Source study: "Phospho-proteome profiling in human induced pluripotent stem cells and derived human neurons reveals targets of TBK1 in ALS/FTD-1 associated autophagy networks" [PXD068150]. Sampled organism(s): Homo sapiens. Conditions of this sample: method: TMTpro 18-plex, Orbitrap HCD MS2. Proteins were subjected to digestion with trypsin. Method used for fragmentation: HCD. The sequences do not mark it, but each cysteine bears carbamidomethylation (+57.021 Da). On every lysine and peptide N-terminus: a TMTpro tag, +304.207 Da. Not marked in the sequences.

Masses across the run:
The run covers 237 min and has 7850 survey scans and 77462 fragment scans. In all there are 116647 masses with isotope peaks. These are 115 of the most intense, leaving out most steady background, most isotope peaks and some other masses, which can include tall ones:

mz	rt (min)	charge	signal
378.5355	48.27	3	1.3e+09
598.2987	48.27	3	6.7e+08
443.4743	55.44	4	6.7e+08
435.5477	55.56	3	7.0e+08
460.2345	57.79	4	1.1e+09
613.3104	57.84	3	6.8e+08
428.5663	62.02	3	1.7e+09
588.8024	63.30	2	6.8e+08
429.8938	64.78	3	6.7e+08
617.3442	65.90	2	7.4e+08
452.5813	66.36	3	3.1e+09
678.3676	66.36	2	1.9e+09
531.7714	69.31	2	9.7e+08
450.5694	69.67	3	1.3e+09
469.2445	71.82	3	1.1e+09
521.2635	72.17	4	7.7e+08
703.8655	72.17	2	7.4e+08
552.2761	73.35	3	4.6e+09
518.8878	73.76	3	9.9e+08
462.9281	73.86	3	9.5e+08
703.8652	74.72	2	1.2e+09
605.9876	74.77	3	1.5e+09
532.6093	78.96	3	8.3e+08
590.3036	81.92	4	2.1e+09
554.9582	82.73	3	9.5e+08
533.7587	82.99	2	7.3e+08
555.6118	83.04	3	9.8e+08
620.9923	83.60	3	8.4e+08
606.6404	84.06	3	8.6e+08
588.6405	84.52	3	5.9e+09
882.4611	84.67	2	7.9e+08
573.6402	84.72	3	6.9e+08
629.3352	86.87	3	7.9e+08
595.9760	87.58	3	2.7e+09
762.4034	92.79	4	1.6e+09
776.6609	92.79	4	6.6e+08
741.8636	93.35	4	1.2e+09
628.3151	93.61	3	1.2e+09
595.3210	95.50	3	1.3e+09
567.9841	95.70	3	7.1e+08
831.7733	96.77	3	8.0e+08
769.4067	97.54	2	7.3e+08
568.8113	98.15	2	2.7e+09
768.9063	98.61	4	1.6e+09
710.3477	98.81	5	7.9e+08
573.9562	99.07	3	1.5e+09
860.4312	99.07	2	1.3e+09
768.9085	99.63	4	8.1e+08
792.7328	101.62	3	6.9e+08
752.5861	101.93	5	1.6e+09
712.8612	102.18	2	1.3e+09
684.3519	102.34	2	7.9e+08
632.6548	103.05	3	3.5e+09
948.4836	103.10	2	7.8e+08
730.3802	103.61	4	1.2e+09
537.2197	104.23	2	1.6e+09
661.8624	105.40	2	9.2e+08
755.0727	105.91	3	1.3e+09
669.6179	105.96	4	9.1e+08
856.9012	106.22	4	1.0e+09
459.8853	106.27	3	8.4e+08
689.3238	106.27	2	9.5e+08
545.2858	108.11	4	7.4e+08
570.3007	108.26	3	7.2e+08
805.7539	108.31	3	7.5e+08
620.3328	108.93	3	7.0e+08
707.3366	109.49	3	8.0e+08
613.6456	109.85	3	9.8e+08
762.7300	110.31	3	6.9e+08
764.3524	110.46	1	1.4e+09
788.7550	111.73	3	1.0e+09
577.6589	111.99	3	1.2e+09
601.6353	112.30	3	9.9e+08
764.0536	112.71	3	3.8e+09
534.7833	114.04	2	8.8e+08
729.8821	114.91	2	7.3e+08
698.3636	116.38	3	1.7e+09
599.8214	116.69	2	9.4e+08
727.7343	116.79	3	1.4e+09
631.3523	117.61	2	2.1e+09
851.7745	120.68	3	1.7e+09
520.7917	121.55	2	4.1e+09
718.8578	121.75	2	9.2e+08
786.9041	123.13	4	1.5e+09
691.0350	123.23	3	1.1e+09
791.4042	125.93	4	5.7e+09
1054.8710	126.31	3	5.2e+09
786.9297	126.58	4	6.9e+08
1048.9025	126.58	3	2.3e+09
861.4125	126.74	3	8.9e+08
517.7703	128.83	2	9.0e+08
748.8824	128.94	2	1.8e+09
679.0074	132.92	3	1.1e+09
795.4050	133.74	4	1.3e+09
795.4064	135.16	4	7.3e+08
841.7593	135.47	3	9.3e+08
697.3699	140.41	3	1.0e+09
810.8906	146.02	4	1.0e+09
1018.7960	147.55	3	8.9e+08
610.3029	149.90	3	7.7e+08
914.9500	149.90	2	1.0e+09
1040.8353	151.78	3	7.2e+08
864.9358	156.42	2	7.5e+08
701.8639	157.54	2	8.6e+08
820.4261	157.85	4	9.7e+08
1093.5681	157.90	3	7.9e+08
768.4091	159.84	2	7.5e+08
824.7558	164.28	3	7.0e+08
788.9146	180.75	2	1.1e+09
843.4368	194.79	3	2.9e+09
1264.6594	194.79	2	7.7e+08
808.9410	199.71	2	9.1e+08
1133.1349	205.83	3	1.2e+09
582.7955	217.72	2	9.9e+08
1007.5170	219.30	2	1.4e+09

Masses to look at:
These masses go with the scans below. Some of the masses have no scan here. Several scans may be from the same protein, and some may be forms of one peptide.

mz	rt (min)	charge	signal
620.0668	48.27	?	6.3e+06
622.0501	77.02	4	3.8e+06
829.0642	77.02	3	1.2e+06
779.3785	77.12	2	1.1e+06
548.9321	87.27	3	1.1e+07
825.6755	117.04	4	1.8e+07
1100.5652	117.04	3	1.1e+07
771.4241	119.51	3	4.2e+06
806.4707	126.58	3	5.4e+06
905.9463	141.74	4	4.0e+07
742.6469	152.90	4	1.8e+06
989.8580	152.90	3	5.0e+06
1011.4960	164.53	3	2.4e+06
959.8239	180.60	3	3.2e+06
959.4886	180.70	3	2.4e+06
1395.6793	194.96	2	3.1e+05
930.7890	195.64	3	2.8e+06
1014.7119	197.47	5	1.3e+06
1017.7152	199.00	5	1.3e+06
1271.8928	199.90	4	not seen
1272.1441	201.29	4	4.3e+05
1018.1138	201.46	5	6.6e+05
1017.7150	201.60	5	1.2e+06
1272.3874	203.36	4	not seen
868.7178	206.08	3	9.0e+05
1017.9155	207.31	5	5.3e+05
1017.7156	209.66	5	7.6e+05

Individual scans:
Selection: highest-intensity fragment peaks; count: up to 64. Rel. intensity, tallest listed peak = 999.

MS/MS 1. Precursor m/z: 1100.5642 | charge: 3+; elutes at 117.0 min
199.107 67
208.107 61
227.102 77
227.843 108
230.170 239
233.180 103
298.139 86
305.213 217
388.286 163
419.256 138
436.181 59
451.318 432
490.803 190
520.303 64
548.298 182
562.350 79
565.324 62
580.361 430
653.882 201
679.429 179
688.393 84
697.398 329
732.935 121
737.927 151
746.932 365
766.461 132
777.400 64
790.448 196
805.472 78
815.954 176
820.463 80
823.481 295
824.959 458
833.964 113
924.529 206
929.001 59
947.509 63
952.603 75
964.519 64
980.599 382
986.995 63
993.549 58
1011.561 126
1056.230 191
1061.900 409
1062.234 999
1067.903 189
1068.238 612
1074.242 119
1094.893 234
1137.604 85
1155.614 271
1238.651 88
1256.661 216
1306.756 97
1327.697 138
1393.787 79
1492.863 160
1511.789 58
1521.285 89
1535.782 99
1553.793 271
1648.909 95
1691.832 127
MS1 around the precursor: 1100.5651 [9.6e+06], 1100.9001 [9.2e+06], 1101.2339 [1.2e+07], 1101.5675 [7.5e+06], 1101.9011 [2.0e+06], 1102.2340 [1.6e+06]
Peaks accounted for: y1 +K = 451.318, y2 +E = 580.361, y3 +V = 679.429, y4 +S = 766.461, y5 +G = 823.481, y6 +T = 924.529, y7 +S = 1011.561, y9 +SG = 1155.614, y10 +T = 1256.661, y11 +A = 1327.697, y13 +PE = 1553.793, y13 2+ = 777.400, b1 +N = 419.256, b2 +E = 548.298, b3 +K = 980.599, b3 2+ = 490.803, b6 +PTQ = 1306.756, b6 2+ = 653.882, b7 +S = 1393.787, b7 2+ = 697.398, b8 +V = 1492.863, b8 2+ = 746.932, b9 2+ +S = 790.448, b12 2+ +S[+79.9663]PE = 986.995, y2-H2O = 562.350, y5-H2O = 805.472, y7-H2O = 993.549, y9-H2O = 1137.604, y10-H2O = 1238.651, y13-H2O = 1535.782, b7-H2O 2+ = 688.393, b8-H2O 2+ = 737.927, b10-H3PO4 = 1648.909, b10-H3PO4 2+ = 824.959, a2 = 520.303, a3 = 952.603, p-H3PO4 3+ = 1067.903, p-NH3 3+ = 1094.893, PT internal = 199.107, PE internal = 227.102, PEA internal = 298.139, whole tag = 305.213, p-H3PO4 3+ isotope = 1068.238
Interpretation: NEKPTQSVSS[+79.9663]PEATSGSTGSVEK - very strong
Protein: Histone-lysine N-methyltransferase NSD3 (NSD3, Q9BZ95)

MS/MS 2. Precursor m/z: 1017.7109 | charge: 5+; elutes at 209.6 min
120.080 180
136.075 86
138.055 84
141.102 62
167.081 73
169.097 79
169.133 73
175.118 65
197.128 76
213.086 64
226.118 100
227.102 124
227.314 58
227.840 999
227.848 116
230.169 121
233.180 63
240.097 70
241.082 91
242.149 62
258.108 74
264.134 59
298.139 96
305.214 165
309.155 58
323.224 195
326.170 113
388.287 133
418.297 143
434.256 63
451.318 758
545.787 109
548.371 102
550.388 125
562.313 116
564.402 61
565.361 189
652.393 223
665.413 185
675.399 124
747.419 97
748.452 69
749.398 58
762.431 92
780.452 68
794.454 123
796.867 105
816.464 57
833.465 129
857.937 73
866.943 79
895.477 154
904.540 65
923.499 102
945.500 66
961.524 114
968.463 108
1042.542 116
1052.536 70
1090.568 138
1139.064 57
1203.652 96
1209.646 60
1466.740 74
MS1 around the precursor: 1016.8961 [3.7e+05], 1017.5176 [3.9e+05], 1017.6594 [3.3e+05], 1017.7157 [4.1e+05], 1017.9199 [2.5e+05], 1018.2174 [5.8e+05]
Peaks accounted for: y1 +K = 451.318, y2 +N = 565.361, y3 +S = 652.393, y4 +Q = 780.452, y5 +D = 895.477, y6 +F = 1042.542, b1 +E = 434.256, b2 +Q = 562.313, b3 +L = 675.399, b4 +S = 762.431, b5 +A = 833.465, b6 +Q = 961.524, b7 +E = 1090.568, b8 +L = 1203.652, PEV internal = 326.170, Imm-F = 120.080, whole tag = 305.214
Interpretation: EQLSAQELM[+15.9949]ESGLQIQKS[+79.9663]PEPEVLSTQEDLFDQSNK - weak / EQLSAQELM[+15.9949]ES[+79.9663]GLQIQKSPEPEVLSTQEDLFDQSNK - very weak / EQLSAQELM[+15.9949]ESGLQIQKSPEPEVLS[+79.9663]TQEDLFDQSNK - very weak / EQLSAQELM[+15.9949]ESGLQIQKSPEPEVLST[+79.9663]QEDLFDQSNK - very weak
Too few site-determining ions to place the modification firmly.
Protein: TP53-binding protein 1 (TP53BP1, Q12888)

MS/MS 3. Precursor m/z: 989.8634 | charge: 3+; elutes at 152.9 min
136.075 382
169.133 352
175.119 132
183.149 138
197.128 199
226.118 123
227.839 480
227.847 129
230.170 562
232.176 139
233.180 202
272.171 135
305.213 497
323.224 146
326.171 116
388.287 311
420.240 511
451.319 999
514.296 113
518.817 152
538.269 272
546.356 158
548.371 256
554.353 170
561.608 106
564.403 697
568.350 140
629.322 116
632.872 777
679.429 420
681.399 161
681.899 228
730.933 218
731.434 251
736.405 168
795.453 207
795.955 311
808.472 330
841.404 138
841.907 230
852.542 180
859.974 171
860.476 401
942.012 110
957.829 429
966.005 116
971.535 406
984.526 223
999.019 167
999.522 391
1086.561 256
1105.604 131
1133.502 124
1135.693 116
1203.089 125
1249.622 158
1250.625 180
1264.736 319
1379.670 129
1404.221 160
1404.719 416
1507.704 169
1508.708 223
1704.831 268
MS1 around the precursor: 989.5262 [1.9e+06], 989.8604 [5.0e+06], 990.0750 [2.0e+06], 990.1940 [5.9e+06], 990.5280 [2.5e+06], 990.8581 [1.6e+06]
Peaks accounted for: y1 +K = 451.319, y2 +L = 564.403, y3 +D = 679.429, y4 +E = 808.472, y5 +Y = 971.535, y6 +D = 1086.561, y7 +Y = 1249.622, y9 +EE = 1507.704, b1 +D = 420.240, b2 +K = 852.542, b4 2+ +PS = 518.817, b5 +V = 1135.693, b5 2+ = 568.350, b6 +E = 1264.736, b6 2+ = 632.872, b7 2+ +P = 681.399, b8 2+ +V = 730.933, b9 2+ +E = 795.453, b10 2+ +E = 859.974, b12 2+ +YD = 999.019, PV-CO internal = 169.133, PV internal = 197.128, VEP internal = 326.171, Imm-Y = 136.075, whole tag = 305.213, b7 2+ isotope = 681.899, b8 2+ isotope = 731.434, b9 2+ isotope = 795.955, b12 2+ isotope = 999.522, y7 isotope = 1250.625, y9 isotope = 1508.708
Interpretation: DKPSVEPVEEYDYEDLK - very strong
Protein: HBS1-like protein (HBS1L, Q9Y450)

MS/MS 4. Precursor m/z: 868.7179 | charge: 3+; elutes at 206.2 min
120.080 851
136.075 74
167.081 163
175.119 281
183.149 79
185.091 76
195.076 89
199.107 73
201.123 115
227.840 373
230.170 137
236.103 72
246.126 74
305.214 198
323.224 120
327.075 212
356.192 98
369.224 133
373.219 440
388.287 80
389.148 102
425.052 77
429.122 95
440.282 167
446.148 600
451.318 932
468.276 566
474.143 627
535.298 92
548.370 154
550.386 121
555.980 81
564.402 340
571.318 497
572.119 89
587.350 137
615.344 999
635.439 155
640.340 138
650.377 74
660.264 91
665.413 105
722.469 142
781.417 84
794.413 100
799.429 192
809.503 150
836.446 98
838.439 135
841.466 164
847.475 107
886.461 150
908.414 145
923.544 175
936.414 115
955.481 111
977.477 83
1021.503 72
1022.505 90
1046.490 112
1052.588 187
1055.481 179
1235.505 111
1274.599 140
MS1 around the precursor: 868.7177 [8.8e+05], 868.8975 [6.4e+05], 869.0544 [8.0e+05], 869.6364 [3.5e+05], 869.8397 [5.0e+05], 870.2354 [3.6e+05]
Peaks accounted for: y1 +R = 175.119, y3 +PT = 373.219, y5 +PT = 571.318, y8 +PTS[+79.9663] = 936.414, b1 +Y = 468.276, b2 +F = 615.344, b4 +PS = 799.429, b5 +S = 886.461, b6 +C = 1046.490, b8 +LD = 1274.599, y3-NH3 = 356.192, y6-H3PO4 = 640.340, y8-H3PO4 = 838.439, b4-H2O = 781.417, a1 = 440.282, a2 = 587.350, PS-H2O internal = 167.081, PS internal = 185.091, PT internal = 199.107, CLD internal = 389.148, PSSCLD internal = 660.264, Imm-F = 120.080, Imm-Y = 136.075, whole tag = 305.214
Interpretation: YFPSSCLDLNS[+79.9663]PTS[+79.9663]PTPTR - very strong
Protein: Cyclin-dependent kinase-like 5 (CDKL5, O76039)

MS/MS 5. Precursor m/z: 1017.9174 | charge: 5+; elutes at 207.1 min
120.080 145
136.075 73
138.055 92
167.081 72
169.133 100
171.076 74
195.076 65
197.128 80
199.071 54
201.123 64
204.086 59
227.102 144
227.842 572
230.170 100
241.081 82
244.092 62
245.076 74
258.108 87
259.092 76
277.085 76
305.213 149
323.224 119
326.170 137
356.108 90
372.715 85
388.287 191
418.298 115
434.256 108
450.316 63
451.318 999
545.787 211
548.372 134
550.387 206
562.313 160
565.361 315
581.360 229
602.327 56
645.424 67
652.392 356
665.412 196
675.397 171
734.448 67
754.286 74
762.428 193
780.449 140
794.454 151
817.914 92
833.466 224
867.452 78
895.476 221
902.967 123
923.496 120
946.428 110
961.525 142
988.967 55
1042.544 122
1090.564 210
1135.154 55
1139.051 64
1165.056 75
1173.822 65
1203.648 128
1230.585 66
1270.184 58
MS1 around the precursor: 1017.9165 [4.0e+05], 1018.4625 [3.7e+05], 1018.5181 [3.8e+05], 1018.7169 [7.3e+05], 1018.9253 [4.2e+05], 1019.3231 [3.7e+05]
Peaks accounted for: y1 +K = 451.318, y2 +N = 565.361, y3 +S = 652.392, y4 +Q = 780.449, y5 +D = 895.476, y6 +F = 1042.544, b1 +E = 434.256, b2 +Q = 562.313, b3 +L = 675.397, b4 +S = 762.428, b5 +A = 833.466, b6 +Q = 961.525, b7 +E = 1090.564, b8 +L = 1203.648, LS internal = 201.123, PE internal = 227.102, DQ internal = 244.092, ED internal = 245.076, QE internal = 258.108, M[+15.9949]E internal = 277.085, PEV internal = 326.170, Imm-F = 120.080, whole tag = 305.213
Interpretation: EQLSAQELM[+15.9949]ESGLQIQKS[+79.9663]PEPEVLSTQEDLFDQSNK as its M+1 isotope - weak / EQLSAQELM[+15.9949]ESGLQIQKSPEPEVLS[+79.9663]TQEDLFDQSNK as its M+1 isotope - very weak / EQLSAQELM[+15.9949]ES[+79.9663]GLQIQKSPEPEVLSTQEDLFDQSNK as its M+1 isotope - very weak / EQLSAQELM[+15.9949]ESGLQIQKSPEPEVLST[+79.9663]QEDLFDQSNK as its M+1 isotope - very weak
Too few site-determining ions to place the modification firmly.
Protein: TP53-binding protein 1 (TP53BP1, Q12888)

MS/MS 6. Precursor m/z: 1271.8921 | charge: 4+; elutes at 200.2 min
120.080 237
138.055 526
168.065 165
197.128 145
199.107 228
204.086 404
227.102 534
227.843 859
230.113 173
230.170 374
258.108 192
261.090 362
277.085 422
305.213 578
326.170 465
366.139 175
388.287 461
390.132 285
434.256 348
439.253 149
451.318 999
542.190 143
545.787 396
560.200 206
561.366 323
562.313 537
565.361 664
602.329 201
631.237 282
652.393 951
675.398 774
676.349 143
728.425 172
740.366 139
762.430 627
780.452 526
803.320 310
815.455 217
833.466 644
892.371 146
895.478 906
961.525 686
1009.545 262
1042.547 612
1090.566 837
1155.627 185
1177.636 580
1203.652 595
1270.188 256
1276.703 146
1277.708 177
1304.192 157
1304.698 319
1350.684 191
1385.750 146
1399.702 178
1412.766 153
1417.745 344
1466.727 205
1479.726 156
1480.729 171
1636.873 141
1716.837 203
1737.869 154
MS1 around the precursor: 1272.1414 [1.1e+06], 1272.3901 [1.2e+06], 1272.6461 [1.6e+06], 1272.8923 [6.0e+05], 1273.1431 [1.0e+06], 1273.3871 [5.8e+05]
Peaks accounted for: y1 +K = 451.318, y2 +N = 565.361, y3 +S = 652.393, y4 +Q = 780.452, y5 +D = 895.478, y6 +F = 1042.547, y7 +L = 1155.627, y9 +ED = 1399.702, b1 +E = 434.256, b2 +Q = 562.313, b3 +L = 675.398, b4 +S = 762.430, b5 +A = 833.466, b6 +Q = 961.525, b7 +E = 1090.566, b8 +L = 1203.652, b9 +M[+15.9949] = 1350.684, b10 +E = 1479.726, b5-H2O = 815.455, b18-H3PO4 2+ = 1304.192, PE-CO internal = 199.107, PE internal = 227.102, TQ internal = 230.113, QE internal = 258.108, M[+15.9949]E internal = 277.085, PEV internal = 326.170, PEVL internal = 439.253, QK internal = 561.366, Imm-F = 120.080, whole tag = 305.213, b18-H3PO4 2+ isotope = 1304.698, b10 isotope = 1480.729
Interpretation: EQLSAQELM[+15.9949]ESGLQIQKS[+79.9663]PEPEVLSTQEDLFDQSNK - moderate / EQLSAQELM[+15.9949]ES[+79.9663]GLQIQKSPEPEVLSTQEDLFDQSNK - very weak / EQLSAQELM[+15.9949]ESGLQIQKSPEPEVLS[+79.9663]TQEDLFDQSNK - very weak
Too few site-determining ions to place the modification firmly.
Protein: TP53-binding protein 1 (TP53BP1, Q12888)

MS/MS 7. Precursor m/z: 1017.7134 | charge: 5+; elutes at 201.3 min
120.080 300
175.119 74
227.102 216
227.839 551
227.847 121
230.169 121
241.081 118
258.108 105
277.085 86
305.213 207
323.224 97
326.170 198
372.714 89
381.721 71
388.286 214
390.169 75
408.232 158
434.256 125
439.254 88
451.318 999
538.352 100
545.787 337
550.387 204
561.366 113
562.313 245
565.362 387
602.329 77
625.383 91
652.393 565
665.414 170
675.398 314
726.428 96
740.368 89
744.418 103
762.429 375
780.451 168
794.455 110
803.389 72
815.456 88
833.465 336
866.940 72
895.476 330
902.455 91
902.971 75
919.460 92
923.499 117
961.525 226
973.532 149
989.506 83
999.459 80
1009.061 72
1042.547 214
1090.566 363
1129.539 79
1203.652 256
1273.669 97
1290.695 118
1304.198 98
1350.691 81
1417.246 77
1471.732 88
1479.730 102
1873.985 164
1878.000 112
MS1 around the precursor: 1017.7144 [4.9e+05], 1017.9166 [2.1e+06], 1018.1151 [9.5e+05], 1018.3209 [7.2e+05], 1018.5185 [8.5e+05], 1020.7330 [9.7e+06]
Peaks accounted for: y1 +K = 451.318, y2 +N = 565.362, y3 +S = 652.393, y4 +Q = 780.451, y5 +D = 895.476, y6 +F = 1042.547, b1 +E = 434.256, b2 +Q = 562.313, b3 +L = 675.398, b4 +S = 762.429, b5 +A = 833.465, b6 +Q = 961.525, b7 +E = 1090.566, b8 +L = 1203.652, b9 +M[+15.9949] = 1350.691, b10 +E = 1479.730, y4-H2O 2+ = 381.721, b4-H2O = 744.418, b5-H2O = 815.456, b18-H3PO4 2+ = 1304.198, b20-H3PO4 2+ = 1417.246, PE internal = 227.102, QE internal = 258.108, M[+15.9949]E internal = 277.085, PEV internal = 326.170, ELM[+15.9949] internal = 390.169, PEVL internal = 439.254, QK internal = 561.366, Imm-F = 120.080, whole tag = 305.213
Interpretation: EQLSAQELM[+15.9949]ESGLQIQKS[+79.9663]PEPEVLSTQEDLFDQSNK - moderate / EQLSAQELM[+15.9949]ES[+79.9663]GLQIQKSPEPEVLSTQEDLFDQSNK - very weak
Too few site-determining ions to place the modification firmly.
Protein: TP53-binding protein 1 (TP53BP1, Q12888)

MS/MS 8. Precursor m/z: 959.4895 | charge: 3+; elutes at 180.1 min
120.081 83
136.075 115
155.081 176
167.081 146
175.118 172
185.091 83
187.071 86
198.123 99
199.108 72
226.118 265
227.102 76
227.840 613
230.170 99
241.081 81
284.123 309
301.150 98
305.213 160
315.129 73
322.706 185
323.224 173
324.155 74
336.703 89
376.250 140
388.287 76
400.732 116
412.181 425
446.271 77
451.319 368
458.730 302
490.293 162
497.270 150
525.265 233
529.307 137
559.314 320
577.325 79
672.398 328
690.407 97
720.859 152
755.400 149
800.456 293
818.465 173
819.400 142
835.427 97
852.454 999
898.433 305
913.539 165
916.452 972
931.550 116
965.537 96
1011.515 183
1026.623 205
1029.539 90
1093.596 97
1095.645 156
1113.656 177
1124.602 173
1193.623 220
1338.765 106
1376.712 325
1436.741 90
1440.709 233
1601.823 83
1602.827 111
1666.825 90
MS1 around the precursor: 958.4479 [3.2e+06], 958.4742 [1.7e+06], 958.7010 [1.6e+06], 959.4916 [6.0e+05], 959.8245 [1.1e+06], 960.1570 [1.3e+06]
Peaks accounted for: y1 +R = 175.118, y4 +TVA = 446.271, y7 +PEM[+15.9949] = 819.400, y8 +P = 916.452, y8 2+ = 458.730, y9 +L = 1029.539, y13 = 1440.709, y13 2+ = 720.859, b1 +A = 376.250, b2 +N = 490.293, b5 +S[+79.9663]LQ = 898.433, b6 +L = 1011.515, b7 +L = 1124.602, b10 +SPQ = 1436.741, y5-CH4SO = 529.307, y7-CH4SO = 755.400, y8-CH4SO = 852.454, y9-CH4SO = 965.537, y10-CH4SO = 1093.596, y13-CH4SO = 1376.712, y15-CH4SO = 1601.823, b3-H3PO4 = 559.314, b4-H3PO4 = 672.398, b5-H3PO4 = 800.456, b6-H3PO4 = 913.539, b7-H3PO4 = 1026.623, b8-H3PO4 = 1113.656, b8-H2O = 1193.623, b10-H3PO4 = 1338.765, PG internal = 155.081, SP-H2O internal = 167.081, SP internal = 185.091, GE internal = 187.071, PQ-CO internal = 198.123, PE-CO internal = 199.108, PQ internal = 226.118, PE internal = 227.102, PGE internal = 284.123, GEQ internal = 315.129, PPE internal = 324.155, QPGE internal = 412.181, PGEQL internal = 525.265, whole tag = 305.213, y15-CH4SO isotope = 1602.827
Interpretation: ANS[+79.9663]LQLLSPQPGEQLPPEM[+15.9949]TVAR - very strong
Protein: Cyclin-dependent kinase-like 5 (CDKL5, O76039)

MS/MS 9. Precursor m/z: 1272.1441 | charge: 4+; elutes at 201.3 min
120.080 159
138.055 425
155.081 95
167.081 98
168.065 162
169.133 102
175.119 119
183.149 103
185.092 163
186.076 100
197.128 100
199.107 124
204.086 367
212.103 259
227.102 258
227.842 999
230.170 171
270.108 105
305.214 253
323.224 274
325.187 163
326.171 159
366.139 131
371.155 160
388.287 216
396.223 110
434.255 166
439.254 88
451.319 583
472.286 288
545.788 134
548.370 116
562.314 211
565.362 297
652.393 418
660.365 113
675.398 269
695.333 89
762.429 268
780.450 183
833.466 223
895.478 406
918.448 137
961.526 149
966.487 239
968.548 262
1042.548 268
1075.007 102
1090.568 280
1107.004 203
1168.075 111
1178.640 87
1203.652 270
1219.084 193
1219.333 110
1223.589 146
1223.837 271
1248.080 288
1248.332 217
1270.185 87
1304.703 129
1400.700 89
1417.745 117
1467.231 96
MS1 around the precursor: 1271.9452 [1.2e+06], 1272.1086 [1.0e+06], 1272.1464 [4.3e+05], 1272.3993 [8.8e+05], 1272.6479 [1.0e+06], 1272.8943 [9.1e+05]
Peaks accounted for: y1 +K = 451.319, y2 +N = 565.362, y3 +S = 652.393, y4 +Q = 780.450, y5 +D = 895.478, y6 +F = 1042.548, b1 +E = 434.255, b2 +Q = 562.314, b3 +L = 675.398, b4 +S = 762.429, b5 +A = 833.466, b6 +Q = 961.526, b7 +E = 1090.568, b8 +L = 1203.652, PEV internal = 326.171, PEVL internal = 439.254, Imm-F = 120.080, whole tag = 305.214
Interpretation: EQLSAQELM[+15.9949]ESGLQIQKS[+79.9663]PEPEVLSTQEDLFDQSNK as its M+1 isotope - weak / EQLSAQELM[+15.9949]ES[+79.9663]GLQIQKSPEPEVLSTQEDLFDQSNK as its M+1 isotope - very weak / EQLSAQELM[+15.9949]ESGLQIQKSPEPEVLS[+79.9663]TQEDLFDQSNK as its M+1 isotope - very weak / EQLSAQELM[+15.9949]ESGLQIQKSPEPEVLST[+79.9663]QEDLFDQSNK as its M+1 isotope - very weak
Too few site-determining ions to place the modification firmly.
Protein: TP53-binding protein 1 (TP53BP1, Q12888)

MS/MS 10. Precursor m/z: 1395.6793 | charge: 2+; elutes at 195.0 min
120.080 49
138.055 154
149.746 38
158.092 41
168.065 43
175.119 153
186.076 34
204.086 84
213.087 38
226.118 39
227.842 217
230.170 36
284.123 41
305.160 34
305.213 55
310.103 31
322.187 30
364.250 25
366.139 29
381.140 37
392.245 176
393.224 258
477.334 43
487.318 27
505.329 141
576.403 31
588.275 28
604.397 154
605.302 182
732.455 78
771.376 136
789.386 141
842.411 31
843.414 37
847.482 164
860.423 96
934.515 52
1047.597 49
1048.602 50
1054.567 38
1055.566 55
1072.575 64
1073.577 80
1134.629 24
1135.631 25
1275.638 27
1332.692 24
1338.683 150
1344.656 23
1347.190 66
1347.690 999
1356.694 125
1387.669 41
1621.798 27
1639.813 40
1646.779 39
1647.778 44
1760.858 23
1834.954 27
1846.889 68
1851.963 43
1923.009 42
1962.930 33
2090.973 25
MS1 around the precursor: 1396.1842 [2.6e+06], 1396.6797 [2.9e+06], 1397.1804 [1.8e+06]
Peaks accounted for: y1 +R = 175.119, y2 +F = 322.187, y3 +A = 393.224, y5 +PD = 605.302, y7 +PS = 789.386, y8 +A = 860.423, y10 +LV = 1072.575, b1 +S = 392.245, b2 +L = 505.329, b3 +V = 604.397, b4 +Q = 732.455, b5 +D = 847.482, b6 +S = 934.515, b7 +L = 1047.597, b8 +S = 1134.629, y1-NH3 = 158.092, y2-NH3 = 305.160, y5-NH3 = 588.275, y7-H2O = 771.376, y8-H2O = 842.411, y10-H2O = 1054.567, b2-H2O = 487.318, b10-NH3 = 1332.692, a1 = 364.250, a2 = 477.334, a3 = 576.403, PD internal = 213.087, PDA internal = 284.123, Imm-F = 120.080, whole tag = 305.213, b7 isotope = 1048.602, y10 isotope = 1073.577, b8 isotope = 1135.631
Interpretation: SLVQDSLSTNSS[+79.9663]DLVAPSPDAFR - weak / SLVQDSLSTNS[+79.9663]SDLVAPSPDAFR - very weak / SLVQDSLST[+79.9663]NSSDLVAPSPDAFR - very weak
Too few site-determining ions to place the modification firmly.
Protein: TP53-binding protein 1 (TP53BP1, Q12888)

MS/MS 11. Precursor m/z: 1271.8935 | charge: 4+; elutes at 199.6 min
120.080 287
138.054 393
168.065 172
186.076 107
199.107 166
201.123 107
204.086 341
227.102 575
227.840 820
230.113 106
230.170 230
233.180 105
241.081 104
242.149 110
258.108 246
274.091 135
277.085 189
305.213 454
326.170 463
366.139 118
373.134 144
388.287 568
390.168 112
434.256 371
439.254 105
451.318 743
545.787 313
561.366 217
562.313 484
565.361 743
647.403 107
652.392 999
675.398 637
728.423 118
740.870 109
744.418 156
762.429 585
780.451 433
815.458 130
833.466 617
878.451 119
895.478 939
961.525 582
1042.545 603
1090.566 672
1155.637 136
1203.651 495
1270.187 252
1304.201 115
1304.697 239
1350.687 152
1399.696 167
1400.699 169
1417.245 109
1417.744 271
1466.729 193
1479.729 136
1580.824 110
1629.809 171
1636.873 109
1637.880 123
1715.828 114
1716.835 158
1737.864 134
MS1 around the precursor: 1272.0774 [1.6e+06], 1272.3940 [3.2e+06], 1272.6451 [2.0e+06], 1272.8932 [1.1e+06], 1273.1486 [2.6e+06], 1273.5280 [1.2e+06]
Peaks accounted for: y1 +K = 451.318, y2 +N = 565.361, y3 +S = 652.392, y4 +Q = 780.451, y5 +D = 895.478, y6 +F = 1042.545, y7 +L = 1155.637, y9 +ED = 1399.696, y12 +STQ = 1715.828, b1 +E = 434.256, b2 +Q = 562.313, b3 +L = 675.398, b4 +S = 762.429, b5 +A = 833.466, b6 +Q = 961.525, b7 +E = 1090.566, b8 +L = 1203.651, b9 +M[+15.9949] = 1350.687, b10 +E = 1479.729, y5-NH3 = 878.451, b4-H2O = 744.418, b5-H2O = 815.458, b18-H3PO4 2+ = 1304.201, b20-H3PO4 2+ = 1417.245, a3 = 647.403, PE-CO internal = 199.107, LS internal = 201.123, PE internal = 227.102, TQ internal = 230.113, QL internal = 242.149, QE internal = 258.108, M[+15.9949]E internal = 277.085, PEV internal = 326.170, QED internal = 373.134, ELM[+15.9949] internal = 390.168, PEVL internal = 439.254, QK internal = 561.366, Imm-F = 120.080, whole tag = 305.213, b18-H3PO4 2+ isotope = 1304.697, y9 isotope = 1400.699, b20-H3PO4 2+ isotope = 1417.744, y12 isotope = 1716.835
Interpretation: EQLSAQELM[+15.9949]ESGLQIQKS[+79.9663]PEPEVLSTQEDLFDQSNK - moderate / EQLSAQELM[+15.9949]ES[+79.9663]GLQIQKSPEPEVLSTQEDLFDQSNK - very weak
Too few site-determining ions to place the modification firmly.
Protein: TP53-binding protein 1 (TP53BP1, Q12888)

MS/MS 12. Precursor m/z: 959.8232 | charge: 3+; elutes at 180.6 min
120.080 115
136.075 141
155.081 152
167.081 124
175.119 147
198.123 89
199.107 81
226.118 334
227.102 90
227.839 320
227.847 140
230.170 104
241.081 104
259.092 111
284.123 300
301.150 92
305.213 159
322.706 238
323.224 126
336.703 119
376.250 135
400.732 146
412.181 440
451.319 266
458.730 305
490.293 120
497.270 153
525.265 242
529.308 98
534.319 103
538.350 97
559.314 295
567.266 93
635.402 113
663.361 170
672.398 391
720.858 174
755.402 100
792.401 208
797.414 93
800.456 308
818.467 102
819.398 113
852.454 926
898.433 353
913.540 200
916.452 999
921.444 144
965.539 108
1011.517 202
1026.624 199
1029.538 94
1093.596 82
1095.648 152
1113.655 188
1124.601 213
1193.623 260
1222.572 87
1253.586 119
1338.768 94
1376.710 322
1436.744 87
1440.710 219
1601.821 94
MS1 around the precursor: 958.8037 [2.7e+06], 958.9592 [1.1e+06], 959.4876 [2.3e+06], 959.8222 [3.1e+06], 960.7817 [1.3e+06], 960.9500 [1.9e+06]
Peaks accounted for: y1 +R = 175.119, y7 = 819.398, y8 +P = 916.452, y8 2+ = 458.730, y9 +L = 1029.538, y13 = 1440.710, y13 2+ = 720.858, b1 +A = 376.250, b2 +N = 490.293, b5 +S[+79.9663]LQ = 898.433, b6 +L = 1011.517, b7 +L = 1124.601, b10 +SPQ = 1436.744, y5-CH4SO = 529.308, y7-CH4SO = 755.402, y8-CH4SO = 852.454, y9-CH4SO = 965.539, y10-CH4SO = 1093.596, y13-CH4SO = 1376.710, y15-CH4SO = 1601.821, b3-H3PO4 = 559.314, b4-H3PO4 = 672.398, b5-H3PO4 = 800.456, b6-H3PO4 = 913.540, b7-H3PO4 = 1026.624, b8-H3PO4 = 1113.655, b8-H2O = 1193.623, b10-H3PO4 = 1338.768, PG internal = 155.081, PQ-CO internal = 198.123, PE-CO internal = 199.107, PQ internal = 226.118, PE internal = 227.102, PGE internal = 284.123, QPGE internal = 412.181, PGEQL internal = 525.265, whole tag = 305.213
Interpretation: ANS[+79.9663]LQLLSPQPGEQLPPEM[+15.9949]TVAR as its M+1 isotope - very strong
Protein: Cyclin-dependent kinase-like 5 (CDKL5, O76039)

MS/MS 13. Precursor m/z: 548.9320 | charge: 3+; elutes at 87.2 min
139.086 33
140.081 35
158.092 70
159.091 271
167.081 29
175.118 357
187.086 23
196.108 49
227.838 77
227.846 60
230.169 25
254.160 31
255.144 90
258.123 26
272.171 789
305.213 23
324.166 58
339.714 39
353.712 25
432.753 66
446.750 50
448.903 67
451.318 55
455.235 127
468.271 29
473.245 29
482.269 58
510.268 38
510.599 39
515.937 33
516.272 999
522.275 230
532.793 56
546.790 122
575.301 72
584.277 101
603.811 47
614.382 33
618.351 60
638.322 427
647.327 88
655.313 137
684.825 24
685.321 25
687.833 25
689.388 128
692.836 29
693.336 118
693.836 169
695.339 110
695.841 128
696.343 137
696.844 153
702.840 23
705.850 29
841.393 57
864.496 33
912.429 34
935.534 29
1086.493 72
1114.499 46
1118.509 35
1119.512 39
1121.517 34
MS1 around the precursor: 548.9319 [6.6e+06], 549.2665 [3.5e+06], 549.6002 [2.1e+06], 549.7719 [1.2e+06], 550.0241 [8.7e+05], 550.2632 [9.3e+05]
Peaks accounted for: y1 +R = 175.118, y2 +P = 272.171, b4 2+ = 353.712, b5 2+ +W = 446.750, b6 2+ +A = 482.269, b7 2+ +E = 546.790, b8 2+ +G = 575.301, b9 2+ +G = 603.811, y1-NH3 = 158.092, y2-H2O = 254.160, y2-NH3 = 255.144, y5-H3PO4 = 455.235, y6-H3PO4 = 584.277, y7-H3PO4 = 655.313, y8-H3PO4 = 841.393, y9-H3PO4 = 912.429, y11-H3PO4 = 1086.493, b3-NH3 = 618.351, b4-NH3 = 689.388, b10-H3PO4 2+ = 638.322, p-H3PO4 3+ = 516.272, AW internal = 258.123, Imm-W = 159.091, whole tag = 305.213
Interpretation: RSSAWAEGGS[+79.9663]PR - very strong
Protein: Junction-mediating and -regulatory protein (JMY, Q8N9B5)

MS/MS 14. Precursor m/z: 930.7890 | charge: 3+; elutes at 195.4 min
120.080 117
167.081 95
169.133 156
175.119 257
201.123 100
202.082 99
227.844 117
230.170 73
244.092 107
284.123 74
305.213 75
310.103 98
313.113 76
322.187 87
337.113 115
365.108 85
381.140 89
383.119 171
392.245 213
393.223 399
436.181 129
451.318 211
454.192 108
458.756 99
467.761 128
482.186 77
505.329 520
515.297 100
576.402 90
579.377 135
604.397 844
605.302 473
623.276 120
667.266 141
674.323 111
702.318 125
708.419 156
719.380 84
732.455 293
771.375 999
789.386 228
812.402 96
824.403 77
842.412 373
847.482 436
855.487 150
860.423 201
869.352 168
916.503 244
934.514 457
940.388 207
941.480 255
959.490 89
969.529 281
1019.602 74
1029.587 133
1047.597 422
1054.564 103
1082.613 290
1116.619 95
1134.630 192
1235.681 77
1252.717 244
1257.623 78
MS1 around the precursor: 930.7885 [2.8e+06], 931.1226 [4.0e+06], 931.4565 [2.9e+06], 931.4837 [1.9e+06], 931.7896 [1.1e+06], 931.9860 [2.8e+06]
Peaks accounted for: y1 +R = 175.119, y2 +F = 322.187, y3 +A = 393.223, y5 +PD = 605.302, y7 +PS[+79.9663] = 869.352, y8 +A = 940.388, b1 +S = 392.245, b2 +L = 505.329, b3 +V = 604.397, b4 +Q = 732.455, b5 +D = 847.482, b6 +S = 934.514, b7 +L = 1047.597, b8 +S = 1134.630, b9 +T = 1235.681, y6-H3PO4 = 674.323, y7-H3PO4 = 771.375, y8-H3PO4 = 842.412, y9-H3PO4 = 941.480, y10-H3PO4 = 1054.564, b6-H2O = 916.503, b7-H2O = 1029.587, b8-H2O = 1116.619, a3 = 576.402, a7 = 1019.602, SL internal = 201.123, NS internal = 202.082, QD internal = 244.092, PDA internal = 284.123, Imm-F = 120.080, whole tag = 305.213
Interpretation: SLVQDSLSTNSSDLVAPS[+79.9663]PDAFR - very strong
Protein: TP53-binding protein 1 (TP53BP1, Q12888)

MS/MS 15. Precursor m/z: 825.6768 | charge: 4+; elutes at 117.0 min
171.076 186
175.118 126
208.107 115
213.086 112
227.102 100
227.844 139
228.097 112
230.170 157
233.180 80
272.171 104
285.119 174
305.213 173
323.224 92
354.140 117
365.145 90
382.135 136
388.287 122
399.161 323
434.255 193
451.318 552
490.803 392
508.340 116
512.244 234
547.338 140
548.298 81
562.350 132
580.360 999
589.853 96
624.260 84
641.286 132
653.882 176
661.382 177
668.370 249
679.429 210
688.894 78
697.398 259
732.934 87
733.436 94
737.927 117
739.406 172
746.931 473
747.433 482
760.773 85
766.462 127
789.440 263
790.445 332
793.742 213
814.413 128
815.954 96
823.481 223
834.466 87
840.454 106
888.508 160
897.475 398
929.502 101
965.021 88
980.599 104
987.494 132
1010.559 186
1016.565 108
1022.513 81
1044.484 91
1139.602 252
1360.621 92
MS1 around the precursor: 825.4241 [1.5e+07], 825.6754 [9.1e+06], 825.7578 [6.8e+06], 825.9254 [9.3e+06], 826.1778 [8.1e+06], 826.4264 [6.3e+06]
The same neutral mass as scan 1, in a different charge state and at about the same time. Shared peaks include that scan's b7 2+, b8 2+, b9 2+, y1, y2, y3, y4 and y5.
Peaks accounted for: y1 +K = 451.318, y2 +E = 580.360, y3 +V = 679.429, y4 +S = 766.462, y5 +G = 823.481, b2 +NE = 548.298, b3 +K = 980.599, b3 2+ = 490.803, b5 2+ +PT = 589.853, b6 2+ +Q = 653.882, b7 2+ +S = 697.398, b8 2+ +V = 746.931, b9 2+ +S = 790.445, b13 2+ = 1022.513, y2-H2O = 562.350, b8-H2O 2+ = 737.927, PE internal = 227.102, whole tag = 305.213, b8 2+ isotope = 747.433
Interpretation: NEKPTQSVSS[+79.9663]PEATSGSTGSVEK - moderate / NEKPTQSVSSPEATS[+79.9663]GSTGSVEK - very weak
Too few site-determining ions to place the modification firmly.
Protein: Histone-lysine N-methyltransferase NSD3 (NSD3, Q9BZ95)

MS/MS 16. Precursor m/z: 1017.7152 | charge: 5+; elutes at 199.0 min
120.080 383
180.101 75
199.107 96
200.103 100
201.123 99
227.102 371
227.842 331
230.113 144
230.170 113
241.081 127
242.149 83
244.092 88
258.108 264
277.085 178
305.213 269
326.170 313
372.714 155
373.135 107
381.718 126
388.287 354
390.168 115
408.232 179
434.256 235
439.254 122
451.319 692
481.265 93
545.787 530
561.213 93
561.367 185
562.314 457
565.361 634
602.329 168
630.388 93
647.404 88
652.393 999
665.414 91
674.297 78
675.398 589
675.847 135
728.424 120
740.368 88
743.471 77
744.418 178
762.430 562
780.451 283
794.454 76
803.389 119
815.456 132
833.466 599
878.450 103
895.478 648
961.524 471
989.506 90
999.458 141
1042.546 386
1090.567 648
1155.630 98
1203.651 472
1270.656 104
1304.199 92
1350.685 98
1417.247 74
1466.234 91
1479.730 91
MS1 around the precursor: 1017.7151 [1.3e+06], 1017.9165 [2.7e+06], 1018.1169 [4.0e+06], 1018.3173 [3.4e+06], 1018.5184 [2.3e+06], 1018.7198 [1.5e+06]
Peaks accounted for: y1 +K = 451.319, y2 +N = 565.361, y3 +S = 652.393, y4 +Q = 780.451, y5 +D = 895.478, y6 +F = 1042.546, y7 +L = 1155.630, y8 +D = 1270.656, b1 +E = 434.256, b2 +Q = 562.314, b3 +L = 675.398, b4 +S = 762.430, b5 +A = 833.466, b6 +Q = 961.524, b7 +E = 1090.567, b8 +L = 1203.651, b9 +M[+15.9949] = 1350.685, b10 +E = 1479.730, b20 2+ = 1466.234, y5-NH3 = 878.450, b4-H2O = 744.418, b5-H2O = 815.456, b18-H3PO4 2+ = 1304.199, b20-H3PO4 2+ = 1417.247, a3 = 647.404, PE-CO internal = 199.107, AQ internal = 200.103, LS internal = 201.123, PE internal = 227.102, TQ internal = 230.113, QL internal = 242.149, DQ internal = 244.092, QE internal = 258.108, M[+15.9949]E internal = 277.085, PEV internal = 326.170, QED internal = 373.135, ELM[+15.9949] internal = 390.168, PEVL internal = 439.254, QK internal = 561.367, Imm-F = 120.080, whole tag = 305.213
Interpretation: EQLSAQELM[+15.9949]ESGLQIQKS[+79.9663]PEPEVLSTQEDLFDQSNK - moderate / EQLSAQELM[+15.9949]ES[+79.9663]GLQIQKSPEPEVLSTQEDLFDQSNK - very weak
Too few site-determining ions to place the modification firmly.
Protein: TP53-binding protein 1 (TP53BP1, Q12888)

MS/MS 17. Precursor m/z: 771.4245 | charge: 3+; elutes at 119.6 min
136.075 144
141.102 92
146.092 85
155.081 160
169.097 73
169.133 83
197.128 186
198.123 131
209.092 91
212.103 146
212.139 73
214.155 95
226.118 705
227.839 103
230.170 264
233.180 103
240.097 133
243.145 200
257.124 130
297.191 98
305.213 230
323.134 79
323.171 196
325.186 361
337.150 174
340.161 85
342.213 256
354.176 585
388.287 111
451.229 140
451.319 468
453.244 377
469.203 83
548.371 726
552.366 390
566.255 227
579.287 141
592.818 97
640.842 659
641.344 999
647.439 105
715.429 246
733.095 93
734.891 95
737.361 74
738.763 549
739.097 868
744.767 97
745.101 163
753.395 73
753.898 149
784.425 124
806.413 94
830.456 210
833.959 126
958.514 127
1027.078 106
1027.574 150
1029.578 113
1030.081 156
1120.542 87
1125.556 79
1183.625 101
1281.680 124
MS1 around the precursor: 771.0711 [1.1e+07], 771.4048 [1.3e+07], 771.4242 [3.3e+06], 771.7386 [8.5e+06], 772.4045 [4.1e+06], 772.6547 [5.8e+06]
Peaks accounted for: y1 +K = 451.319, y2 +P = 548.371, y3 +V = 647.439, b4 = 737.361, b8-H3PO4 2+ = 734.891, b9-H3PO4 2+ = 784.425, b10-H3PO4 2+ = 833.959, p-H3PO4 3+ = 738.763, whole tag = 305.213, p-H3PO4 3+ isotope = 739.097
Interpretation: SESEKS[+79.9663]TEVVPK - weak / SESEKST[+79.9663]EVVPK - weak
Too few site-determining ions to place the modification firmly.
Protein: Histone-lysine N-methyltransferase NSD3 (NSD3, Q9BZ95)

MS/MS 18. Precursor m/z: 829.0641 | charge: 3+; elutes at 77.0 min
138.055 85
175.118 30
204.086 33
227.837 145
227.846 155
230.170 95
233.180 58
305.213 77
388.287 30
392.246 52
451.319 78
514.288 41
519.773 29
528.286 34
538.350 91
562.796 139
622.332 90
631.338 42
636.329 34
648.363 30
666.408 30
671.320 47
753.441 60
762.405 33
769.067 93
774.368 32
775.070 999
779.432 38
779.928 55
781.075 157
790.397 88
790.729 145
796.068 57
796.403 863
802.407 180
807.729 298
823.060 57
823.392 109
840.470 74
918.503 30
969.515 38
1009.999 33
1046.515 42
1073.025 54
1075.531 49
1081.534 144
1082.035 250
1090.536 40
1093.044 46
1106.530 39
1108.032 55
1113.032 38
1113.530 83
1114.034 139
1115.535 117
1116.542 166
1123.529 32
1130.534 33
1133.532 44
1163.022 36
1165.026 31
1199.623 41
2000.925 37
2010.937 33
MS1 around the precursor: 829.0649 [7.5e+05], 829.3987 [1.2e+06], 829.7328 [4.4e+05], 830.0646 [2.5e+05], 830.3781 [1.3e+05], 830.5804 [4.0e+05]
Peaks accounted for: y1 +K = 451.319, y2 +S = 538.350, y3 +Q = 666.408, y4 +S = 753.441, y5 +S = 840.470, y6 +E = 969.515, y7 +M[+15.9949] = 1116.542, b1 +S = 392.246, b3 +QQ = 648.363, b4 +N = 762.405, b5 +R = 918.503, b6 2+ +H = 528.286, y8-CH4SO = 1199.623, b3-NH3 = 631.338, b6-NH3 2+ = 519.773, b7-H3PO4 2+ = 562.796, b8-H3PO4 2+ = 636.329, b10-H3PO4 2+ = 774.368, p-H3PO4 3+ = 796.403, p-CH4SO 3+ = 807.729, p-H2O 3+ = 823.060, p-NH3 3+ = 823.392, whole tag = 305.213
Interpretation: SQQNRHS[+79.9663]FM[+15.9949]ESSQSK - very strong
Protein: Cyclin-dependent kinase-like 5 (CDKL5, O76039)

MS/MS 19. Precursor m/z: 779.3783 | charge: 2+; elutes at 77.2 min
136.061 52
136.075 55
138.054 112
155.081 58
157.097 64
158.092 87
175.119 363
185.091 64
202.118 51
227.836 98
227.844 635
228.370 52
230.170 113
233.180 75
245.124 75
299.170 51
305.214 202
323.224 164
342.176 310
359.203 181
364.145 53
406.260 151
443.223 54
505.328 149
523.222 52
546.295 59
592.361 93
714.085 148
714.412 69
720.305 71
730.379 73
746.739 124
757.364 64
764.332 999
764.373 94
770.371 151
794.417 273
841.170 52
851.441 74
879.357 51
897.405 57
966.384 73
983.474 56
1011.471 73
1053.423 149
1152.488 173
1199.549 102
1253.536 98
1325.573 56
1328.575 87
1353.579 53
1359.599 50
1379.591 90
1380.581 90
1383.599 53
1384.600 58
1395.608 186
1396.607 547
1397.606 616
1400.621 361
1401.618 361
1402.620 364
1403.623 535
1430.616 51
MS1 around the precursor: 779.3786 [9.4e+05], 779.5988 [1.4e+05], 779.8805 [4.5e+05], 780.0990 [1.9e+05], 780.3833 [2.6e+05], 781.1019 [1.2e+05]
Peaks accounted for: y1 +R = 175.119, y3 +PS = 359.203, y7 = 764.332, y8 +D = 879.357, y9 +S = 966.384, y10 +S = 1053.423, y11 +V = 1152.488, b1 +T = 406.260, b2 +V = 505.328, b3 +S = 592.361, b5 +SD = 794.417, b6 +G = 851.441, b7 +C = 1011.471, b9 +ST = 1199.549, y1-NH3 = 158.092, y2-NH3 = 245.124, y3-NH3 = 342.176, y4-NH3 = 443.223, a7 = 983.474, p-H2O 2+ = 770.371, whole tag = 305.214
Interpretation: TVSSDGCSTPSR - very strong
Protein: TP53-binding protein 1 (TP53BP1, Q12888)

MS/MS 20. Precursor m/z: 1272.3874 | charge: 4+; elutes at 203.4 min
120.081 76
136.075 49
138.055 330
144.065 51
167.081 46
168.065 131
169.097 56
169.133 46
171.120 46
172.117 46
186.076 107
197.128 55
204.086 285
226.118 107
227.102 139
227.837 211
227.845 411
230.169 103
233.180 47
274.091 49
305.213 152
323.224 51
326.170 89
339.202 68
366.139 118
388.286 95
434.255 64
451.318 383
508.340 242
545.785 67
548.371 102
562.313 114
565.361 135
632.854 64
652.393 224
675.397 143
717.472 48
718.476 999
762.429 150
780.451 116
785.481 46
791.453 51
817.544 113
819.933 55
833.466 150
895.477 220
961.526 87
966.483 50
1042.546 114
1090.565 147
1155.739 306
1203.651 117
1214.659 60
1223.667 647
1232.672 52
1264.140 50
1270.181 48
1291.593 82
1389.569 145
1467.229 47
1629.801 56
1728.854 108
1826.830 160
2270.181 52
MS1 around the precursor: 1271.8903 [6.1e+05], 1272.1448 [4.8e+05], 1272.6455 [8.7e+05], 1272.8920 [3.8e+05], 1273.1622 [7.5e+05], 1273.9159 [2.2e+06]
Peaks accounted for: y1 +K = 451.318, y2 +N = 565.361, y3 +S = 652.393, y4 +Q = 780.451, y5 +D = 895.477, y6 +F = 1042.546, b1 +E = 434.255, b2 +Q = 562.313, b3 +L = 675.397, b4 +S = 762.429, b5 +A = 833.466, b6 +Q = 961.526, b7 +E = 1090.565, b8 +L = 1203.651, PEV internal = 326.170, Imm-F = 120.081, whole tag = 305.213
Interpretation: EQLSAQELM[+15.9949]ESGLQIQKS[+79.9663]PEPEVLSTQEDLFDQSNK as its M+2 isotope - very weak / EQLSAQELM[+15.9949]ES[+79.9663]GLQIQKSPEPEVLSTQ[+0.9840]EDLFDQSNK as its M+1 isotope - very weak / EQLSAQELM[+15.9949]ES[+79.9663]GLQIQKSPEPEVLSTQEDLFDQSNK as its M+2 isotope - very weak / EQLSAQELM[+15.9949]ESGLQIQKSPEPEVLS[+79.9663]TQEDLFDQSNK as its M+2 isotope - very weak
Protein: TP53-binding protein 1 (TP53BP1, Q12888), if the peptide is right

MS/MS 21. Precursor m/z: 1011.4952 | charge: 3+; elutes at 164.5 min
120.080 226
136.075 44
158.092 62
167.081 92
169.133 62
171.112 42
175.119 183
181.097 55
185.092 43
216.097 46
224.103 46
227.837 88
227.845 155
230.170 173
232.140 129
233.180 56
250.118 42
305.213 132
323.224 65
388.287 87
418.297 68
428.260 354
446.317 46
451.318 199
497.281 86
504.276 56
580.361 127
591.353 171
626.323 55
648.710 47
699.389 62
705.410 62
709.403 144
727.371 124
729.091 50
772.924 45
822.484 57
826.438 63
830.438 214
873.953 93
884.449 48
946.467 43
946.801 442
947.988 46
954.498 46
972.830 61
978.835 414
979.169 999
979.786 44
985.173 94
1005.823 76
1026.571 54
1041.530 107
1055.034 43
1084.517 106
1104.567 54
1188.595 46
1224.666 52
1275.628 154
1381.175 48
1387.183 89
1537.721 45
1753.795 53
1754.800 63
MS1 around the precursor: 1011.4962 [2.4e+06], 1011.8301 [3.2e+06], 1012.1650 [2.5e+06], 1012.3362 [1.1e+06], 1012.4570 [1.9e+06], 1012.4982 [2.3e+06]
Peaks accounted for: y1 +R = 175.119, y2 +G = 232.140, y4 +PV = 428.260, b1 +L = 418.297, b5 2+ = 591.353, b7 2+ +SE = 699.389, b8 2+ +F = 772.924, b9 2+ +D = 830.438, b10 2+ +S = 873.953, b13 2+ +FSQ = 1055.034, b14 2+ +V = 1104.567, y1-NH3 = 158.092, y5-H3PO4 = 497.281, y6-H3PO4 = 626.323, y7-H3PO4 = 727.371, y8-H3PO4 = 826.438, y9-H3PO4 = 954.498, y10-H3PO4 = 1041.530, y11-H3PO4 = 1188.595, y12-H3PO4 = 1275.628, y14-H3PO4 = 1537.721, y16-H3PO4 = 1753.795, p-H3PO4 3+ = 978.835, p-NH3 3+ = 1005.823, SQ internal = 216.097, Imm-F = 120.080, whole tag = 305.213, p-H3PO4 3+ isotope = 979.169, y16-H3PO4 isotope = 1754.800
Interpretation: LKESDSEFDSFSQVTES[+79.9663]PVGR - very strong
Protein: PAN2-PAN3 deadenylation complex catalytic subunit PAN2 (PAN2, Q504Q3)

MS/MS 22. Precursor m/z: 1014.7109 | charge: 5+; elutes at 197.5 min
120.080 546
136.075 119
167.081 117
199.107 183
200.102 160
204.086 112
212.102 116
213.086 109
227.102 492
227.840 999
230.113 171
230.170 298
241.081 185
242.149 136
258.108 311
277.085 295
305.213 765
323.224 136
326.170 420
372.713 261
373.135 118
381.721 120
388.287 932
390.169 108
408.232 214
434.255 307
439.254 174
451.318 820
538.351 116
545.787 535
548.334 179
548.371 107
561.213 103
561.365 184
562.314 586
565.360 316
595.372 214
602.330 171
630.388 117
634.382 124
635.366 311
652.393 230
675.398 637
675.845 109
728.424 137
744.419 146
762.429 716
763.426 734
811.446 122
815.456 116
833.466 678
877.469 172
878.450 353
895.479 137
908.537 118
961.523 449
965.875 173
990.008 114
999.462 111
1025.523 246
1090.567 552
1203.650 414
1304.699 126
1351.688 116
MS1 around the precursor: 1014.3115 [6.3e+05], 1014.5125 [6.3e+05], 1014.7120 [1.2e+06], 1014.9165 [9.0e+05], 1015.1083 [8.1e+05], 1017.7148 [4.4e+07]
Peaks accounted for: y1 +K = 451.318, y2 +N = 565.360, y3 +S = 652.393, y5 +DQ = 895.479, b1 +E = 434.255, b2 +Q = 562.314, b3 +L = 675.398, b4 +S = 762.429, b5 +A = 833.466, b6 +Q = 961.523, b7 +E = 1090.567, b8 +L = 1203.650, y2-NH3 = 548.334, y3-H2O = 634.382, y3-NH3 = 635.366, y4-NH3 = 763.426, y4-H2O 2+ = 381.721, y5-H2O = 877.469, y5-NH3 = 878.450, y6-NH3 = 1025.523, b4-H2O = 744.419, b5-H2O = 815.456, PE-CO internal = 199.107, AQ internal = 200.102, TQ-H2O internal = 212.102, PE internal = 227.102, TQ internal = 230.113, QL internal = 242.149, QE internal = 258.108, PEV internal = 326.170, QED internal = 373.135, PEVL internal = 439.254, QK internal = 561.365, Imm-F = 120.080, whole tag = 305.213
Interpretation: EQLSAQELMESGLQIQKS[+79.9663]PEPEVLSTQEDLFDQSNK as its M+1 isotope - very weak / EQLSAQELMES[+79.9663]GLQIQKSPEPEVLSTQ[+0.9840]EDLFDQSNK - very weak / EQLSAQELMES[+79.9663]GLQIQKSPEPEVLSTQEDLFDQSNK as its M+1 isotope - very weak / EQLSAQELMES[+79.9663]GLQ[+0.9840]IQKSPEPEVLSTQEDLFDQSNK - very weak
Protein: TP53-binding protein 1 (TP53BP1, Q12888), if the peptide is right

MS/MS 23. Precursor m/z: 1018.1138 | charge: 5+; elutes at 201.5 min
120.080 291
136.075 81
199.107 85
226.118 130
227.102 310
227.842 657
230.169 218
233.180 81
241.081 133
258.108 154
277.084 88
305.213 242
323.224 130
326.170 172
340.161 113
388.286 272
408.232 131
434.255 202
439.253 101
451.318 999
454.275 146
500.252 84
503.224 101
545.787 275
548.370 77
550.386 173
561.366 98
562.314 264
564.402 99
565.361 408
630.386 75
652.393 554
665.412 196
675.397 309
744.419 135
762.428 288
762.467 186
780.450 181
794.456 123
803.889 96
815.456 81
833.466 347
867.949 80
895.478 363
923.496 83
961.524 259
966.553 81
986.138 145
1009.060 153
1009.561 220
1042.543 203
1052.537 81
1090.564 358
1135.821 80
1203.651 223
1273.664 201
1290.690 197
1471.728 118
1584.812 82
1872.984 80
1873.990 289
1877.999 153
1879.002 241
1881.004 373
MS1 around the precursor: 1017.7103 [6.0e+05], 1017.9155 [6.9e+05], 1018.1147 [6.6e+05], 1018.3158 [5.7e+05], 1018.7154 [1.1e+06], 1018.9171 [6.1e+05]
Peaks accounted for: y1 +K = 451.318, y2 +N = 565.361, y3 +S = 652.393, y4 +Q = 780.450, y5 +D = 895.478, y6 +F = 1042.543, b1 +E = 434.255, b2 +Q = 562.314, b3 +L = 675.397, b4 +S = 762.428, b5 +A = 833.466, b6 +Q = 961.524, b7 +E = 1090.564, b8 +L = 1203.651, b4-H2O = 744.419, b5-H2O = 815.456, PE-CO internal = 199.107, PE internal = 227.102, QE internal = 258.108, M[+15.9949]E internal = 277.084, PEV internal = 326.170, PEVL internal = 439.253, QK internal = 561.366, Imm-F = 120.080, whole tag = 305.213
Interpretation: EQLSAQELM[+15.9949]ESGLQIQKS[+79.9663]PEPEVLSTQEDLFDQSNK as its M+2 isotope - weak / EQLSAQELM[+15.9949]ES[+79.9663]GLQIQKSPEPEVLSTQEDLFDQSNK as its M+2 isotope - very weak / EQLSAQELM[+15.9949]ESGLQIQKSPEPEVLS[+79.9663]TQEDLFDQSNK as its M+2 isotope - very weak / EQLSAQELM[+15.9949]ESGLQIQKSPEPEVLST[+79.9663]QEDLFDQSNK as its M+2 isotope - very weak
Too few site-determining ions to place the modification firmly.
Protein: TP53-binding protein 1 (TP53BP1, Q12888), if the peptide is right

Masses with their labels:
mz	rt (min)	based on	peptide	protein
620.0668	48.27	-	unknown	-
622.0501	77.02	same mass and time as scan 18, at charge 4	SQQNRHS[+79.9663]FM[+15.9949]ESSQSK	CDKL5
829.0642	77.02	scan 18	SQQNRHS[+79.9663]FM[+15.9949]ESSQSK	CDKL5
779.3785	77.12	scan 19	TVSSDGCSTPSR	TP53BP1
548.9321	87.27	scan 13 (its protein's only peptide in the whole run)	RSSAWAEGGS[+79.9663]PR	JMY (rests on one peptide)
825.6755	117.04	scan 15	NEKPTQSVSS[+79.9663]PEATSGSTGSVEK (site uncertain)	NSD3
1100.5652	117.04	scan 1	NEKPTQSVSS[+79.9663]PEATSGSTGSVEK	NSD3
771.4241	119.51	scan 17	SESEKS[+79.9663]TEVVPK (site uncertain)	NSD3
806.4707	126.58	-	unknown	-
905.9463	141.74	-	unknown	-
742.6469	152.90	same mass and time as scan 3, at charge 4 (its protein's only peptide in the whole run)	DKPSVEPVEEYDYEDLK	HBS1L (rests on one peptide)
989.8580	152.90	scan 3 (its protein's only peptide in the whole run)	DKPSVEPVEEYDYEDLK	HBS1L (rests on one peptide)
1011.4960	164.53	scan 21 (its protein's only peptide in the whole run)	LKESDSEFDSFSQVTES[+79.9663]PVGR	PAN2 (rests on one peptide)
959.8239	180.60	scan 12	ANS[+79.9663]LQLLSPQPGEQLPPEM[+15.9949]TVAR as its M+1 isotope	CDKL5
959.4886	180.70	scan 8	ANS[+79.9663]LQLLSPQPGEQLPPEM[+15.9949]TVAR	CDKL5
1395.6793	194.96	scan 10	SLVQDSLSTNSS[+79.9663]DLVAPSPDAFR (site uncertain)	TP53BP1
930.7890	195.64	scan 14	SLVQDSLSTNSSDLVAPS[+79.9663]PDAFR	TP53BP1
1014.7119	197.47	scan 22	EQLSAQELMESGLQIQKS[+79.9663]PEPEVLSTQEDLFDQSNK as its M+1 isotope (only a guess)	TP53BP1, if the peptide is right
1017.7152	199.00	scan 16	EQLSAQELM[+15.9949]ESGLQIQKS[+79.9663]PEPEVLSTQEDLFDQSNK (site uncertain)	TP53BP1
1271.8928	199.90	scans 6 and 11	EQLSAQELM[+15.9949]ESGLQIQKS[+79.9663]PEPEVLSTQEDLFDQSNK (site uncertain)	TP53BP1
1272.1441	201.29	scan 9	EQLSAQELM[+15.9949]ESGLQIQKS[+79.9663]PEPEVLSTQEDLFDQSNK as its M+1 isotope (site uncertain)	TP53BP1
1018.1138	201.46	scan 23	EQLSAQELM[+15.9949]ESGLQIQKS[+79.9663]PEPEVLSTQEDLFDQSNK as its M+2 isotope (only a guess)	TP53BP1, if the peptide is right
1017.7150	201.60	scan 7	EQLSAQELM[+15.9949]ESGLQIQKS[+79.9663]PEPEVLSTQEDLFDQSNK (site uncertain)	TP53BP1
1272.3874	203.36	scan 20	EQLSAQELM[+15.9949]ESGLQIQKS[+79.9663]PEPEVLSTQEDLFDQSNK as its M+2 isotope (only a guess)	TP53BP1, if the peptide is right
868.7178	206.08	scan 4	YFPSSCLDLNS[+79.9663]PTS[+79.9663]PTPTR	CDKL5
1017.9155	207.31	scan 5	EQLSAQELM[+15.9949]ESGLQIQKS[+79.9663]PEPEVLSTQEDLFDQSNK as its M+1 isotope (site uncertain)	TP53BP1
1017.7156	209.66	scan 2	EQLSAQELM[+15.9949]ESGLQIQKS[+79.9663]PEPEVLSTQEDLFDQSNK (site uncertain)	TP53BP1

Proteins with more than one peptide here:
- Scans 1, 15 and 17: 2 peptides of Histone-lysine N-methyltransferase NSD3 (NSD3, Q9BZ95). These scans cover residues 552-574 and 585-596 of its 1437 residues.
- Scans 2, 5, 6, 7, 9, 10, 11, 14, 16 and 19: 3 peptides of TP53-binding protein 1 (TP53BP1, Q12888). These scans cover residues 277-324 and 349-371 of its 1972 residues. Scans 20, 22 and 23 may belong here too.
- Scans 4, 8, 12 and 18: 3 peptides of Cyclin-dependent kinase-like 5 (CDKL5, O76039). These scans cover residues 440-454, 516-534 and 639-661 of its 960 residues.